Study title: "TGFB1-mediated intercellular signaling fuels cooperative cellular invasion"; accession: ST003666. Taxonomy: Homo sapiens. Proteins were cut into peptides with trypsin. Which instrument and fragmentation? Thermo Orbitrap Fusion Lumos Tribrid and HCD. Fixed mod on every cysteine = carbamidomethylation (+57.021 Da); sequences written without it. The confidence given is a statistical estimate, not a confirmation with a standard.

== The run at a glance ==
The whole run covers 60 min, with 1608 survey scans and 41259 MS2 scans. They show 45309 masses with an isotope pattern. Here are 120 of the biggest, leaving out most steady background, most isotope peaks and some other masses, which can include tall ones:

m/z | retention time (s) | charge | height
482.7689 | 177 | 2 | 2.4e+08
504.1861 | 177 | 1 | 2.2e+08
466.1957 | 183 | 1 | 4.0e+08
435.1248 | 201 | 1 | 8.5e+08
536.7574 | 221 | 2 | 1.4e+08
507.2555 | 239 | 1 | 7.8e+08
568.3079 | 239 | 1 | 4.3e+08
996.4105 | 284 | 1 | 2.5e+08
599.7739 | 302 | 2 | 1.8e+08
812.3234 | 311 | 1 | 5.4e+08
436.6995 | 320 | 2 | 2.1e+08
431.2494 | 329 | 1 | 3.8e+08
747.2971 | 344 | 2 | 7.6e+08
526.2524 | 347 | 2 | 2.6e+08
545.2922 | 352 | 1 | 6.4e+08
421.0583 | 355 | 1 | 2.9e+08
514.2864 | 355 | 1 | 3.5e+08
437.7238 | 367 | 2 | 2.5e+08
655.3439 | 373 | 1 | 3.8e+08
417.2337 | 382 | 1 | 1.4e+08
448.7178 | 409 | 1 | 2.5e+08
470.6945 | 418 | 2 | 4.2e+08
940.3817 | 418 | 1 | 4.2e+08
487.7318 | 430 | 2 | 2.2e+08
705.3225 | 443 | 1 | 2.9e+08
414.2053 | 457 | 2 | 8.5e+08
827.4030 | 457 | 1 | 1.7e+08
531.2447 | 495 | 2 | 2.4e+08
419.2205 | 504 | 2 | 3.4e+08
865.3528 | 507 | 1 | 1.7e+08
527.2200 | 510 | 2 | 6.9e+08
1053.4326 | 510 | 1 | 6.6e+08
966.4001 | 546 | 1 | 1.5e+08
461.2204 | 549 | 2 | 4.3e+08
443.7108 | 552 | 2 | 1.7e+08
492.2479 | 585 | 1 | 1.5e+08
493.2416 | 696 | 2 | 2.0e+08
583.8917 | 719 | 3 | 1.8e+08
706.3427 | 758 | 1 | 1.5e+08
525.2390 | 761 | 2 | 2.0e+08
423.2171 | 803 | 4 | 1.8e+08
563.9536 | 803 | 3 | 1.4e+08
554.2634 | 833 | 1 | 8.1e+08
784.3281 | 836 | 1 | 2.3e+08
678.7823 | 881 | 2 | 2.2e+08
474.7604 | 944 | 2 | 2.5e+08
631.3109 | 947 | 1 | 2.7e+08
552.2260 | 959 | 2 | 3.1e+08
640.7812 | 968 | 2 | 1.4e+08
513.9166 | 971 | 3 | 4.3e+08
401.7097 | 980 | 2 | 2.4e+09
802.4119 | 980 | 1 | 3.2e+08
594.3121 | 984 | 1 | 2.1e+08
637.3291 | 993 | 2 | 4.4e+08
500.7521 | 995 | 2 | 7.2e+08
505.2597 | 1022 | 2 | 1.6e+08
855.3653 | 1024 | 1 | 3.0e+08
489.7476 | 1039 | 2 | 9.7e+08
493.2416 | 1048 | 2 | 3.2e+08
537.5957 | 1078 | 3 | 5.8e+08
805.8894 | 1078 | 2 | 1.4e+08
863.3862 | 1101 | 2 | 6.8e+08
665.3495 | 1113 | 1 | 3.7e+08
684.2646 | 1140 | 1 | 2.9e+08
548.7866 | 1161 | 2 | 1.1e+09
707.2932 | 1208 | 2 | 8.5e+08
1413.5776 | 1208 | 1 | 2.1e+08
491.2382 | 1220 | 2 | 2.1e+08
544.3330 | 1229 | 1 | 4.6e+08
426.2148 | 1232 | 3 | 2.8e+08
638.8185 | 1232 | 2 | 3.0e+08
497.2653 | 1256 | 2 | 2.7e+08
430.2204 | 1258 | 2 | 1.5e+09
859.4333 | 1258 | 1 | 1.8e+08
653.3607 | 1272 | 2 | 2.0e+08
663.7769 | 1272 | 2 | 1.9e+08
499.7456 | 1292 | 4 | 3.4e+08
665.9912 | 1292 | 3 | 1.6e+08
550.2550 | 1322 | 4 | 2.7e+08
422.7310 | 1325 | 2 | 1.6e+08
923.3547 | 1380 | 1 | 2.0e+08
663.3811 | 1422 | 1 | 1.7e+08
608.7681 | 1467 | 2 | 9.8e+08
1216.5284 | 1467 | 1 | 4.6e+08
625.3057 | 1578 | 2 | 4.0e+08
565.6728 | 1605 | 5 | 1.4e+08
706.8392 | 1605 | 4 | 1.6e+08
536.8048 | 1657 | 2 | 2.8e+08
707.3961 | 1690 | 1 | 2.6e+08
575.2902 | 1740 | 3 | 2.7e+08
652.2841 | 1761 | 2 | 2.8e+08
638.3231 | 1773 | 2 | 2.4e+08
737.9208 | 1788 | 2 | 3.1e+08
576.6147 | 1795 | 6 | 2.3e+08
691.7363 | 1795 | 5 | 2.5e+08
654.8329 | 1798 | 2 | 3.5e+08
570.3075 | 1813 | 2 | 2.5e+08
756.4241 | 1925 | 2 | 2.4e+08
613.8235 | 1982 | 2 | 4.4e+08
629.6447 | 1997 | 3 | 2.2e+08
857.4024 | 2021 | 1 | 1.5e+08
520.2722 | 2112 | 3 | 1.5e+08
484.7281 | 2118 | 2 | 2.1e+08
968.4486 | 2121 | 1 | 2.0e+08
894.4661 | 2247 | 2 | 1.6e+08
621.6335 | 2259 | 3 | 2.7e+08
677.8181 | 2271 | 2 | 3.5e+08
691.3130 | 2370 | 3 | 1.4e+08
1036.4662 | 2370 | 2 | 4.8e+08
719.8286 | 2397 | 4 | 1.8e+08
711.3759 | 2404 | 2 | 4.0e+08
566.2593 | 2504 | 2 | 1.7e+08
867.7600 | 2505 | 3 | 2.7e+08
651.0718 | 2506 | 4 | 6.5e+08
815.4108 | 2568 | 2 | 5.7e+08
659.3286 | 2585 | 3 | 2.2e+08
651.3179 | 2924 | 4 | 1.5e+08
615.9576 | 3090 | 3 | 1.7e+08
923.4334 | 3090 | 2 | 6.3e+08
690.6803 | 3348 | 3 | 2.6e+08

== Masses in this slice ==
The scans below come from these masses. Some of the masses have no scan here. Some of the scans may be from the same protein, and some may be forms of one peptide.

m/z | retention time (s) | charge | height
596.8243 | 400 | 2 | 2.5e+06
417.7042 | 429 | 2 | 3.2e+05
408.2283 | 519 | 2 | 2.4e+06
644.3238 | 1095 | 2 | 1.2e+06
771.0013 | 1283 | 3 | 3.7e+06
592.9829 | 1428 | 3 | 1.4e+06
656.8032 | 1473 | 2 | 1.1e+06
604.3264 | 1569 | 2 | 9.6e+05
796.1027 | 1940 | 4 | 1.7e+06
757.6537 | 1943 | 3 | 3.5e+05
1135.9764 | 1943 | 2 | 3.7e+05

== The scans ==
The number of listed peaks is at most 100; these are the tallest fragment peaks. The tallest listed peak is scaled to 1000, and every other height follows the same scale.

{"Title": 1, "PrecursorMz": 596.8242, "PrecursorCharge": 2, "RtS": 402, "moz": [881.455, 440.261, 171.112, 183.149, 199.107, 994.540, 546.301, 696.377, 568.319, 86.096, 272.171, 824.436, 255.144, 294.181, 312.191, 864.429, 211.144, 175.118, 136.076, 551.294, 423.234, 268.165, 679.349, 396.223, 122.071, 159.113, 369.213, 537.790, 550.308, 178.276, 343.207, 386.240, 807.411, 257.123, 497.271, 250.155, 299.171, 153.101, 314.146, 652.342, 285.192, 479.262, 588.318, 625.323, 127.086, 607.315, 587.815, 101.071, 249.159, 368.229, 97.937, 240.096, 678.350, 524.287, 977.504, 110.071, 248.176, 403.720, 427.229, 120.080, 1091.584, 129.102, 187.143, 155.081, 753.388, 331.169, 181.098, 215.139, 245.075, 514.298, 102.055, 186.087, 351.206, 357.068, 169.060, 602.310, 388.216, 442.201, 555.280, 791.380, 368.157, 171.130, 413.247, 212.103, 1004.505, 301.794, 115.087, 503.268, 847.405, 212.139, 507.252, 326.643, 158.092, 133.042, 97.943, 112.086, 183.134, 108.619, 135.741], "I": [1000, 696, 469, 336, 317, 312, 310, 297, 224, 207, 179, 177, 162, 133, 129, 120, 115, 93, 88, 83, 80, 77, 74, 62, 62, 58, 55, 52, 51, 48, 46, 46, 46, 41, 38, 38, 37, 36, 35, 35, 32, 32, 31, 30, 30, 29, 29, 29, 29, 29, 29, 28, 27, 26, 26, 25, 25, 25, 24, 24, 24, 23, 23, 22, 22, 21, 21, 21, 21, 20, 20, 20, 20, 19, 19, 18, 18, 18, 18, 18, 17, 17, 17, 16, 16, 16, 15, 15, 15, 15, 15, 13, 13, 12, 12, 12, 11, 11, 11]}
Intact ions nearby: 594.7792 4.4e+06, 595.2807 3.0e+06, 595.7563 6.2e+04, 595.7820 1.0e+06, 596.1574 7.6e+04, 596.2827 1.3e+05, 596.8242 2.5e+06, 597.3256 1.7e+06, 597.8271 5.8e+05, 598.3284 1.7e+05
Best hit: TPLHAAVAADAR, about even
Ion assignments: 86.096: L/I immonium; 110.071: H immonium; 112.086: R-NH3 immonium; 158.092: y1-NH3; 171.112: a2; 175.118: y1; 181.098: b2-H2O; 183.149: internal PL-CO; 199.107: b2; 211.144: internal PL; 294.181: b3-H2O; 312.191: b3; 537.790: y11-NH3++; 546.301: y11++; 587.815: precursor-H2O++; 588.318: precursor-H2O++ M+1; 864.429: y9-NH3; 881.455: y9; 994.540: y10; 1091.584: y11

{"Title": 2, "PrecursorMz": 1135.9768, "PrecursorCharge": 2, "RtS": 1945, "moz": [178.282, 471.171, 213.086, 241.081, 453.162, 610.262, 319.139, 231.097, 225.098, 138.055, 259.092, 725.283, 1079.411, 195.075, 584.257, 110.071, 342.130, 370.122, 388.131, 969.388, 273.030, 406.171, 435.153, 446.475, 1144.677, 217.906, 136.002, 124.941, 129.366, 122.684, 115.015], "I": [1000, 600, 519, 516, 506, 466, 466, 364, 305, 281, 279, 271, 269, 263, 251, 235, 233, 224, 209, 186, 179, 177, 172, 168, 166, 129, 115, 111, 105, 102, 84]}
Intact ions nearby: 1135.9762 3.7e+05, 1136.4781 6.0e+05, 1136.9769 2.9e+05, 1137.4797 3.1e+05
Best hit: EEETIVCNTVQNEDGFSHY, highly likely
Ion assignments: 110.071: H immonium; 225.098: internal SH; 231.097: a2; 241.081: b2-H2O; 259.092: b2; 319.139: y2; 370.122: b3-H2O; 388.131: b3; 406.171: y3; 471.171: b4-H2O; 584.257: b5-H2O; 610.262: y5; 725.283: y6; 1079.411: y9-NH3

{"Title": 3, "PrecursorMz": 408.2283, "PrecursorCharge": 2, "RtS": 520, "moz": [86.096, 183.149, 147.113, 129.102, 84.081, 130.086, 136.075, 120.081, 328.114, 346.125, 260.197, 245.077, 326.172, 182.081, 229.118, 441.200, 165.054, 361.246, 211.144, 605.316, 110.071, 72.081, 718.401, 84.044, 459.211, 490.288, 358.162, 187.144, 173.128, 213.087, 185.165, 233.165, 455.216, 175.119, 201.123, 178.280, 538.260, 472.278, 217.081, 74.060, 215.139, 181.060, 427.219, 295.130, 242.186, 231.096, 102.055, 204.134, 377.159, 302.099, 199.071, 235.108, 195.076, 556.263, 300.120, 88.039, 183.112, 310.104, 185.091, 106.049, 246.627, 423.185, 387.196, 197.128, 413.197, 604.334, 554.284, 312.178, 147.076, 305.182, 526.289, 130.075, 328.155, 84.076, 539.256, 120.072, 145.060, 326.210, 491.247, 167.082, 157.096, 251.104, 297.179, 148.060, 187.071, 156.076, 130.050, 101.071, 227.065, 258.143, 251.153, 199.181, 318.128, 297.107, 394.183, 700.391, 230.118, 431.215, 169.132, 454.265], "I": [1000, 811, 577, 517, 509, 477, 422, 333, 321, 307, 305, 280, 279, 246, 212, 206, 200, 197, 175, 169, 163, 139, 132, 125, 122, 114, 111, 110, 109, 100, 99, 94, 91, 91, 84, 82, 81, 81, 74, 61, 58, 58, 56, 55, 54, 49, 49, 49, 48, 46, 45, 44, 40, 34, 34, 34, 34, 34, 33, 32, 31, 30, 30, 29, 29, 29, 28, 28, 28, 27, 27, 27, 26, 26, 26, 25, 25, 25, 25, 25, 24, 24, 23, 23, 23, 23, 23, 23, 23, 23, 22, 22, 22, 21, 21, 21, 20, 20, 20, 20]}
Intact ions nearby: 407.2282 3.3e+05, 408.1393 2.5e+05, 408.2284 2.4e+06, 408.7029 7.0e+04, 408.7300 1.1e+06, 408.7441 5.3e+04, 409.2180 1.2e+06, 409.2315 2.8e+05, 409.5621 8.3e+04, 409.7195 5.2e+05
Best hit: PLDETLK, almost certain
Ion assignments: 74.060: T immonium; 84.044: E-H2O immonium; 84.081: K-NH3 immonium; 86.096: L/I immonium; 88.039: D immonium; 102.055: E immonium; 129.102: y1-H2O; 130.086: y1-NH3; 147.113: y1; 183.149: a2; 211.144: b2; 242.186: y2-H2O; 260.197: y2; 326.172: b3; 328.114: internal DET-H2O; 346.125: internal DET; 358.162: internal LDE; 361.246: y3; 427.219: a4; 455.216: b4; 459.211: internal LDET; 472.278: y4-H2O; 490.288: y4; 556.263: b5; 605.316: y5; 700.391: y6-H2O; 718.401: y6

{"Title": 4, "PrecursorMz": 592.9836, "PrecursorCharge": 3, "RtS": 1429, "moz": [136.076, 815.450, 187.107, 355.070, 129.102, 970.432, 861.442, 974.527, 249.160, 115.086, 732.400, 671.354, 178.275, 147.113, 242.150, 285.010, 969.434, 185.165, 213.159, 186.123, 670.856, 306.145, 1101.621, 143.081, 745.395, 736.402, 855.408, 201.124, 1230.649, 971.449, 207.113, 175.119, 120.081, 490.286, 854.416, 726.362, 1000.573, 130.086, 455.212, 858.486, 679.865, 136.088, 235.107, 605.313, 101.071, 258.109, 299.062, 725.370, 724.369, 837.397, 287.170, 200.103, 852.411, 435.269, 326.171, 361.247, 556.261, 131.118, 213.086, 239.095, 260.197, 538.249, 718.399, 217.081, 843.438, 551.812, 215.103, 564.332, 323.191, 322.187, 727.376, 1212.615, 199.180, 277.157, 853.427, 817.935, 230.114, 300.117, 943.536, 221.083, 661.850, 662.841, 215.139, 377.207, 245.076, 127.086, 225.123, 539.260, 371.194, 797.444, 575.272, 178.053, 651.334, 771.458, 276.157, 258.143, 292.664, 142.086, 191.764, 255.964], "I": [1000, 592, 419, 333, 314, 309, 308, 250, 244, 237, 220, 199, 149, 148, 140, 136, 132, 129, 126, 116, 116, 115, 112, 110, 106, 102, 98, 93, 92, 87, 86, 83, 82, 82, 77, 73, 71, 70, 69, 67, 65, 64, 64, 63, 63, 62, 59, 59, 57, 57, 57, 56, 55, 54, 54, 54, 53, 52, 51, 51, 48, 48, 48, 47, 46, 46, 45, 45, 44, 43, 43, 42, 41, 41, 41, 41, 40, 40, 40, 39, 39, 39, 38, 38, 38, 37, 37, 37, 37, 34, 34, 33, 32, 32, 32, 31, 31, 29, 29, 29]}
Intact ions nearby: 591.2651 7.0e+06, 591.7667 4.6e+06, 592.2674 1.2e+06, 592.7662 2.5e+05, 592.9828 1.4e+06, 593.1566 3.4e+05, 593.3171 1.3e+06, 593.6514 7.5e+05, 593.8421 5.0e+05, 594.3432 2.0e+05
Against scan 3, this peptide measures about 961.49 Da heavier. Recurring here: that scan's y1, y2, y3, y4, y5 and y6.
Best hit: AAYLQETGKPLDETLK, almost certain
Ion assignments: 101.071: Q immonium; 115.086: a2; 129.102: y1-H2O; 130.086: y1-NH3; 136.076: Y immonium; 143.081: b2; 147.113: y1; 260.197: y2; 287.170: internal TGK; 306.145: b3; 326.171: internal PLD; 361.247: y3; 371.194: internal LQE; 455.212: internal PLDE; 490.286: y4; 556.261: internal PLDET; 605.313: y5; 670.856: y12-H2O++; 671.354: y12-NH3++; 679.865: y12++; 718.399: y6; 736.402: y13++; 797.444: y7-H2O; 815.450: y7; 817.935: y14++; 943.536: y8; 1000.573: y9; 1101.621: y10; 1230.649: y11

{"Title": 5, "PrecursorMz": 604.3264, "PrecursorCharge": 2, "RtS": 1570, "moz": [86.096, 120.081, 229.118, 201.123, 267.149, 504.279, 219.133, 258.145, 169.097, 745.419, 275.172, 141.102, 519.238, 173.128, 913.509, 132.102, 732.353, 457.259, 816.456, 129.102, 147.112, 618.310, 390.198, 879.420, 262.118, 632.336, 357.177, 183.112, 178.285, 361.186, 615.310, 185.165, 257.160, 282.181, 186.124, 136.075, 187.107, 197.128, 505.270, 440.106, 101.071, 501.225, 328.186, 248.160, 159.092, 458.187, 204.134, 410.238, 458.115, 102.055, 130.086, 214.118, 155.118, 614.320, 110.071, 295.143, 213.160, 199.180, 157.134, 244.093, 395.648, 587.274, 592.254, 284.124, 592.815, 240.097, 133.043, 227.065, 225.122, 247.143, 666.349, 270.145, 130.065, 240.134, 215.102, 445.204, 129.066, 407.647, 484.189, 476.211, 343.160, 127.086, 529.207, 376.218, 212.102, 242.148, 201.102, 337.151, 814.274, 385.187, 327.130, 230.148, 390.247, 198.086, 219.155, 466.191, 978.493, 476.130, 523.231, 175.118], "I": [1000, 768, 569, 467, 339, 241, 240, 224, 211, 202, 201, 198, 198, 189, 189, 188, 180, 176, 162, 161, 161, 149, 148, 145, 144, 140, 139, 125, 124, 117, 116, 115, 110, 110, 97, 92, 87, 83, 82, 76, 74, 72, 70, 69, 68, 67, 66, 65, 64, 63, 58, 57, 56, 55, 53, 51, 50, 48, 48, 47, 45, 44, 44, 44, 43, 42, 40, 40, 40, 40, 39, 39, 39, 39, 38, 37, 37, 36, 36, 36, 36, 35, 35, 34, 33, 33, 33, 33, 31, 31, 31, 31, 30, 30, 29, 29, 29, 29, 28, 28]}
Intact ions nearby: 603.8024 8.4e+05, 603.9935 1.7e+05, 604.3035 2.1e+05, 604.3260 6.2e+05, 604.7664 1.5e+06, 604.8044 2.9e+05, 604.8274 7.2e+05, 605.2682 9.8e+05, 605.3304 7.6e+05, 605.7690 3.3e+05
Best hit: FFPALQGAQTK, almost certain
Ion assignments: 86.096: L/I immonium; 101.071: Q immonium; 120.081: F immonium; 129.102: y1-H2O; 130.086: y1-NH3; 147.112: y1; 230.148: y2-H2O; 248.160: y2; 267.149: a2; 282.181: internal PAL; 295.143: b2; 376.218: y3; 410.238: internal PALQ; 457.259: y9++; 504.279: y5; 614.320: y6-H2O; 615.310: y6-NH3; 632.336: y6; 745.419: y7; 816.456: y8; 913.509: y9

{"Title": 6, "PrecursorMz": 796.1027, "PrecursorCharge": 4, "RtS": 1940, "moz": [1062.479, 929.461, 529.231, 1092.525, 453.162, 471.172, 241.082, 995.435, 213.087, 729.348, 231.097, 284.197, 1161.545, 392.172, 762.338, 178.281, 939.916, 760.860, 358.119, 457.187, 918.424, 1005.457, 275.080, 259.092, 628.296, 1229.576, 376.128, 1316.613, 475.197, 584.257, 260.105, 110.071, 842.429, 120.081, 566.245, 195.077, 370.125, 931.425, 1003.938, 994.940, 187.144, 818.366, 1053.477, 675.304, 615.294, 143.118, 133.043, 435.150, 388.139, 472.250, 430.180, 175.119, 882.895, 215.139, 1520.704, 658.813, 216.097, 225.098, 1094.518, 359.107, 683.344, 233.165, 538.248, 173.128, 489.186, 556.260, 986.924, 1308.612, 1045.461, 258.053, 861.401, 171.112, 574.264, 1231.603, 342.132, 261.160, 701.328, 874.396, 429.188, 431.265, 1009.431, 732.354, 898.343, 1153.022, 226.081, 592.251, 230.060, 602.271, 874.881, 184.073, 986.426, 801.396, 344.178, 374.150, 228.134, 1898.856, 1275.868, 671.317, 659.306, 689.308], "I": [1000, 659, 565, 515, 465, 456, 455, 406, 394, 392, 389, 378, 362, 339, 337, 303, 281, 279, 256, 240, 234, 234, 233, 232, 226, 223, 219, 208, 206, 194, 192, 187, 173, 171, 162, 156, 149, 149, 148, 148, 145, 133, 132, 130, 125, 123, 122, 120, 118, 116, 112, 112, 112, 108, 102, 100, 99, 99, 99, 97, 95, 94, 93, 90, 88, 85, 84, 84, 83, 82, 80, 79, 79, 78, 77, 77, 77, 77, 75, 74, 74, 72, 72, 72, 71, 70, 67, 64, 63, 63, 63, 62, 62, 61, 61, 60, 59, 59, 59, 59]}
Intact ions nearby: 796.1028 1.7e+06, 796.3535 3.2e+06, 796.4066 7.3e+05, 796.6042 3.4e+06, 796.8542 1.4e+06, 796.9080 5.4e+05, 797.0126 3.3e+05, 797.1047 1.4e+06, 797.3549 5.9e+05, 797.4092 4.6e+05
Against scan 2, the neutral mass is about 910.44 Da heavier. The peaks in common include scan 2's b2 and b3. Shifted by that mass: scan 2's y2 to 1229.576 (y10 here), y3 to 1316.613 (y11 here), y5 to 1520.704 (y13 here).
Best hit: EEETIVCNTVQNEDGFSHYSLTVHGCR, almost certain
Ion assignments: 110.071: H immonium; 120.081: F immonium; 133.043: C(cam) immonium; 175.119: y1; 187.144: internal TI-CO; 215.139: internal TI; 216.097: internal NT; 225.098: internal SH; 228.134: internal VQ; 231.097: a2; 241.082: b2-H2O; 259.092: b2; 260.105: internal VC; 275.080: internal CN; 358.119: internal CNT-H2O; 370.125: b3-H2O; 374.150: internal VCN; 376.128: internal CNT; 388.139: b3; 392.172: y3; 429.188: internal GFSH; 471.172: b4-H2O; 475.197: internal VCNT; 489.186: b4; 529.231: y4; 538.248: y9-NH3++; 584.257: b5-H2O; 602.271: b5; 615.294: y10++; 628.296: y5; 658.813: y11++; 701.328: b6; 729.348: y6; 732.354: y12++; 760.860: y13++; 818.366: y14++; 842.429: y7; 874.396: y15-NH3++; 882.895: y15++; 929.461: y8; 939.916: y16++; 994.940: y17-H2O++; 995.435: y17-NH3++; 1003.938: y17++; 1045.461: b18++; 1053.477: y18++; 1092.525: y9; 1229.576: y10; 1316.613: y11; 1520.704: y13

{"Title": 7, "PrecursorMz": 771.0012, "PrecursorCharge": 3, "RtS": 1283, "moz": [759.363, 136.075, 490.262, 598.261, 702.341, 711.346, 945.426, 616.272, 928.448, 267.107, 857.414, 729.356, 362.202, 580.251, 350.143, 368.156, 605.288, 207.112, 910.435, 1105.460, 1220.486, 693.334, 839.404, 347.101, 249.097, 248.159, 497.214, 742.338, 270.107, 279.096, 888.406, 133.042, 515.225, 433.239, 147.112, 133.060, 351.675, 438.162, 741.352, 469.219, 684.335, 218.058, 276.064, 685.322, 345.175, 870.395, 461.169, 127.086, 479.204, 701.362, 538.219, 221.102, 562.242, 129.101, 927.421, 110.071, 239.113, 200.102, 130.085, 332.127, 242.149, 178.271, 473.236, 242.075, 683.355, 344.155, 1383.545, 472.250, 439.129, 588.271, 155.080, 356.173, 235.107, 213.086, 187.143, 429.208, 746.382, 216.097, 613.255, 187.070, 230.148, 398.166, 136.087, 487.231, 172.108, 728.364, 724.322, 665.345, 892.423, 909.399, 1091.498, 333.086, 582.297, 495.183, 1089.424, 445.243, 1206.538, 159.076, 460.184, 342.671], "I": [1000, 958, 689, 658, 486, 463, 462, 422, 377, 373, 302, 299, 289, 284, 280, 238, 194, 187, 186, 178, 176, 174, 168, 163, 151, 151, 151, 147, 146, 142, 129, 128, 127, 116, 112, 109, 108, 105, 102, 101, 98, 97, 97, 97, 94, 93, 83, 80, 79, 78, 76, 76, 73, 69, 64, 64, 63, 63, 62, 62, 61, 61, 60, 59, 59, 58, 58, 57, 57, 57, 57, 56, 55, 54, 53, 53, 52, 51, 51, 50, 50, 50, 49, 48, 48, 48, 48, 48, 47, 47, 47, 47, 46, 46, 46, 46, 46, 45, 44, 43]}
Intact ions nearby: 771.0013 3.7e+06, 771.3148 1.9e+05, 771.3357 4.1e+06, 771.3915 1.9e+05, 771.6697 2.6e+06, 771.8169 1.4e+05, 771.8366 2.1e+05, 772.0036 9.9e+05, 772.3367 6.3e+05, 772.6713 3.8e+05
Best hit: EHTFTIQAYDCGEGPDGANTK, almost certain
Ion assignments: 110.071: H immonium; 127.086: internal GP-CO; 129.101: y1-H2O; 130.085: y1-NH3; 133.042: C(cam) immonium; 136.075: Y immonium; 147.112: y1; 155.080: internal GP; 159.076: internal GE-CO; 172.108: internal QA-CO; 187.070: internal GE; 200.102: internal QA; 207.112: internal AY-CO; 213.086: internal PD; 216.097: internal NT; 218.058: internal CG; 230.148: y2-H2O; 235.107: internal AY; 239.113: a2; 242.149: internal IQ; 248.159: y2; 249.097: b2-H2O; 267.107: b2; 270.107: internal GPD; 276.064: internal DC; 279.096: internal YD; 333.086: internal DCG; 342.671: y7-H2O++; 344.155: internal GANT; 345.175: y3-NH3; 347.101: internal CGE; 350.143: b3-H2O; 351.675: y7++; 356.173: b6-H2O++; 362.202: y3; 368.156: b3; 429.208: b7++; 433.239: y4; 439.129: internal YDC; 472.250: y5-H2O; 473.236: y5-NH3; 487.231: a4; 490.262: y5; 497.214: b4-H2O; 515.225: b4; 598.261: b5-H2O; 605.288: y6; 616.272: b5; 684.335: y7-H2O; 685.322: y7-NH3; 701.362: a6; 702.341: y7; 711.346: b6-H2O; 729.356: b6; 741.352: y8-H2O; 742.338: y8-NH3; 759.363: y8; 839.404: b7-H2O; 857.414: b7; 870.395: y9-H2O; 888.406: y9; 910.435: b8-H2O; 927.421: y10-H2O; 928.448: b8; 945.426: y10; 1105.460: y11; 1206.538: b10; 1220.486: y12; 1383.545: y13

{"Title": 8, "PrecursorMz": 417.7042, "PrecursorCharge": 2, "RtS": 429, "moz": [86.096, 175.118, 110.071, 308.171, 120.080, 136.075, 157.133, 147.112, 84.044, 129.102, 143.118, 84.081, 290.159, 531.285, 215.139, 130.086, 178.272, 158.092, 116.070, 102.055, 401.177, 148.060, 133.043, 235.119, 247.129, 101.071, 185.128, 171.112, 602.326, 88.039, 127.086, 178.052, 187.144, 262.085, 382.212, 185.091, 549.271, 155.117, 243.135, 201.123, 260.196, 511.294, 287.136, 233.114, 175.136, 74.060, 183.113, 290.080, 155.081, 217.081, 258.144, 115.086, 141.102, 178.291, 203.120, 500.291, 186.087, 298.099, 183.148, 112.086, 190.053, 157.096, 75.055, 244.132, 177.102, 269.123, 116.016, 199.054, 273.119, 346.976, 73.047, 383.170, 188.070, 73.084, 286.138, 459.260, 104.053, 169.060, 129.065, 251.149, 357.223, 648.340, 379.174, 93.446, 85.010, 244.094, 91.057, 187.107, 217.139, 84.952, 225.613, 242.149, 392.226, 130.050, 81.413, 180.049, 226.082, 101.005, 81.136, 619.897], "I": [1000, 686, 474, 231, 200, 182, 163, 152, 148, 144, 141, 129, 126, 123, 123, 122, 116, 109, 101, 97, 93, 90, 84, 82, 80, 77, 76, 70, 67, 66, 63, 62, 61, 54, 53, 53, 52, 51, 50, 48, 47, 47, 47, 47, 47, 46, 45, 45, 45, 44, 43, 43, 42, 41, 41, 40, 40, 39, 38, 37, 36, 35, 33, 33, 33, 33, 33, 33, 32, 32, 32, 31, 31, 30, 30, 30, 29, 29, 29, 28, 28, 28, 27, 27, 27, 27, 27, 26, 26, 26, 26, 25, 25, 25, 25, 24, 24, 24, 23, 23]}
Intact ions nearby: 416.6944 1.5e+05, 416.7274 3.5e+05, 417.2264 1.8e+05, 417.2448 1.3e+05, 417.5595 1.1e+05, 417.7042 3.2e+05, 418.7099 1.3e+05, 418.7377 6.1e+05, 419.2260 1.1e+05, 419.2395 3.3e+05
Best hit: not identified

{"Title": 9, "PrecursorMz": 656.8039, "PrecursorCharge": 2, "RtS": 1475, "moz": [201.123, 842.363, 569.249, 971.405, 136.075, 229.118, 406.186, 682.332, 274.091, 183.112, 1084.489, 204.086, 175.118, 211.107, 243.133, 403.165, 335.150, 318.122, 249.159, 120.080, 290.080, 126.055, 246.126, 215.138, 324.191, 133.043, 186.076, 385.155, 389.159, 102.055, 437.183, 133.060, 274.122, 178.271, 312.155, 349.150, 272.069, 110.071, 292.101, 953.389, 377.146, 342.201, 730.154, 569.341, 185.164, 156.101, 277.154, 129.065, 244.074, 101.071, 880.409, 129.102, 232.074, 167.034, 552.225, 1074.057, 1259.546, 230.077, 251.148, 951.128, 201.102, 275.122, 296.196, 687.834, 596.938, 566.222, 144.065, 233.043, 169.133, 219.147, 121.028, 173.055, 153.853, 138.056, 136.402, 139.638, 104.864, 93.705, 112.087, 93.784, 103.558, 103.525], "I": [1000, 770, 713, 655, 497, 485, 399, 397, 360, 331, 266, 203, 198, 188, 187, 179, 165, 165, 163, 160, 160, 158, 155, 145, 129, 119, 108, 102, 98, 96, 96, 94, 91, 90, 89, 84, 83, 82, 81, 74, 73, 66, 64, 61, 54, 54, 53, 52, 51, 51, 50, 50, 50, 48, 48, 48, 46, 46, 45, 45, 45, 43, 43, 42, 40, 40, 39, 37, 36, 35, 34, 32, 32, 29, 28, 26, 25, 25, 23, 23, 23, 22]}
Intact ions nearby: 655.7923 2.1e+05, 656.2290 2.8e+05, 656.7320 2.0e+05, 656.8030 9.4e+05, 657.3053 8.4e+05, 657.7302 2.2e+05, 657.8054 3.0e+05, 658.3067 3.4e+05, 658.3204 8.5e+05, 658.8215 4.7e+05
Best hit: EVIECLYACR, almost certain
Ion assignments: 102.055: a1; 112.087: R-NH3 immonium; 133.043: C(cam) immonium; 136.075: Y immonium; 175.118: y1; 201.123: a2; 211.107: b2-H2O; 215.138: internal IE-CO; 229.118: b2; 232.074: internal AC; 243.133: internal IE; 246.126: internal CL-CO; 249.159: internal LY-CO; 272.069: internal EC-H2O; 274.122: internal CL; 277.154: internal LY; 290.080: internal EC; 318.122: y2-NH3; 324.191: b3-H2O; 335.150: y2; 342.201: b3; 385.155: internal IEC-H2O; 389.159: y3-NH3; 403.165: internal IEC; 406.186: y3; 437.183: internal CLY; 552.225: y4-NH3; 569.249: y4; 682.332: y5; 842.363: y6; 953.389: y7-H2O; 971.405: y7; 1084.489: y8

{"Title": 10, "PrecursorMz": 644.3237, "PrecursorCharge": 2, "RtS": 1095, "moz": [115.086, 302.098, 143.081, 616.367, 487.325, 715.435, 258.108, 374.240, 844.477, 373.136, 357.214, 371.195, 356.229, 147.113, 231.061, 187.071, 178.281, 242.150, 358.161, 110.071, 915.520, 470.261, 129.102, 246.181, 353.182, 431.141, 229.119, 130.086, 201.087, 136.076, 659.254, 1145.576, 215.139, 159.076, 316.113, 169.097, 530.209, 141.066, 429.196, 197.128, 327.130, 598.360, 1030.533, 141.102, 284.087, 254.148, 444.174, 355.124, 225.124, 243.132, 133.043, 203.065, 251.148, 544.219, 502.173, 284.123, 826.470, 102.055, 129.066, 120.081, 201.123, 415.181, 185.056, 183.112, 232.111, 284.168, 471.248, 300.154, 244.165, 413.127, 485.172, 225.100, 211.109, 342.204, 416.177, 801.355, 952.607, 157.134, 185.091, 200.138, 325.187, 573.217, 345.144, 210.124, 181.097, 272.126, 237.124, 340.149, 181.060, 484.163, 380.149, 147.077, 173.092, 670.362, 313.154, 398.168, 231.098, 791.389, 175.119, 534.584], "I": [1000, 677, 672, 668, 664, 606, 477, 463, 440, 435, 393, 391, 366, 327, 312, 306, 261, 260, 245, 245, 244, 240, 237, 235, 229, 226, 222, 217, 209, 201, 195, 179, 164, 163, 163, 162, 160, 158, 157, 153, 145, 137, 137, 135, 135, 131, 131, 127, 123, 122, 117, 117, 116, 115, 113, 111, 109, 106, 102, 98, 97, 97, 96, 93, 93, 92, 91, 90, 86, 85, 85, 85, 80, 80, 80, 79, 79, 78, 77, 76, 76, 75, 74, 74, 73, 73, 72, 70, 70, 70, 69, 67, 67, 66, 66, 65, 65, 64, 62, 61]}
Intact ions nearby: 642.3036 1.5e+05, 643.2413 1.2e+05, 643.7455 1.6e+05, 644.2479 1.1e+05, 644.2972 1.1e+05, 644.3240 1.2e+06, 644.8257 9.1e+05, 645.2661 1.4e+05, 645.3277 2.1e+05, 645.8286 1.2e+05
Best hit: AADDAEVEIQVK, almost certain
Ion assignments: 102.055: E immonium; 115.086: a2; 129.102: y1-H2O; 130.086: y1-NH3; 143.081: b2; 147.113: y1; 159.076: internal AD-CO; 173.092: internal AE-CO; 187.071: internal AD; 201.087: internal AE; 201.123: internal EV-CO; 203.065: internal DD-CO; 211.109: internal EV-H2O; 215.139: internal EI-CO; 225.124: internal EI-H2O; 229.119: internal EV; 231.061: internal DD; 242.150: internal IQ; 243.132: internal EI; 246.181: y2; 258.108: b3; 300.154: internal AEV; 302.098: internal ADD; 316.113: internal DAE; 340.149: internal EVE-H2O; 342.204: internal VEI; 345.144: a4; 353.182: internal EIQ-H2O; 355.124: b4-H2O; 356.229: y3-H2O; 357.214: y3-NH3; 358.161: internal EVE; 371.195: internal EIQ; 373.136: b4; 374.240: y3; 415.181: internal DAEV; 416.177: a5; 429.196: internal AEVE; 431.141: internal DDAE; 444.174: b5; 470.261: internal VEIQ; 471.248: internal EVEI; 487.325: y4; 573.217: b6; 598.360: y5-H2O; 616.367: y5; 715.435: y6; 826.470: y7-H2O; 844.477: y7; 915.520: y8; 1030.533: y9; 1145.576: y10

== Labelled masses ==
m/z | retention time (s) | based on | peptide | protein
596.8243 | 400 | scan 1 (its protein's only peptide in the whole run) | TPLHAAVAADAR (only a guess) | NOTCH4, if the peptide is right (rests on one peptide)
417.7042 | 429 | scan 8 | unknown | -
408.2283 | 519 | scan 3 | PLDETLK | ANXA1
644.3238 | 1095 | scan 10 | AADDAEVEIQVK | CLSTN3
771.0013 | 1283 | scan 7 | EHTFTIQAYDCGEGPDGANTK | CLSTN3
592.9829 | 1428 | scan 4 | AAYLQETGKPLDETLK | ANXA1
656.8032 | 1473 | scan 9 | EVIECLYACR | CLSTN3
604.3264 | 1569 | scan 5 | FFPALQGAQTK | WARS1
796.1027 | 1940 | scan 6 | EEETIVCNTVQNEDGFSHYSLTVHGCR | CLSTN3
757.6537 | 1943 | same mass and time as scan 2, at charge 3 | EEETIVCNTVQNEDGFSHY | CLSTN3
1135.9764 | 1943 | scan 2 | EEETIVCNTVQNEDGFSHY | CLSTN3

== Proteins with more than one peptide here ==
- Scans 2, 6, 7, 9 and 10: 5 peptides of Calsyntenin-3 (CLSTN3, Q9BQT9). These scans cover residues 104-124, 228-239, 392-418 and 541-550 of its 956 residues.
- Scans 3 and 4: 2 peptides of Annexin A1 (ANXA1, P04083). These scans cover residues 82-97 of its 346 residues.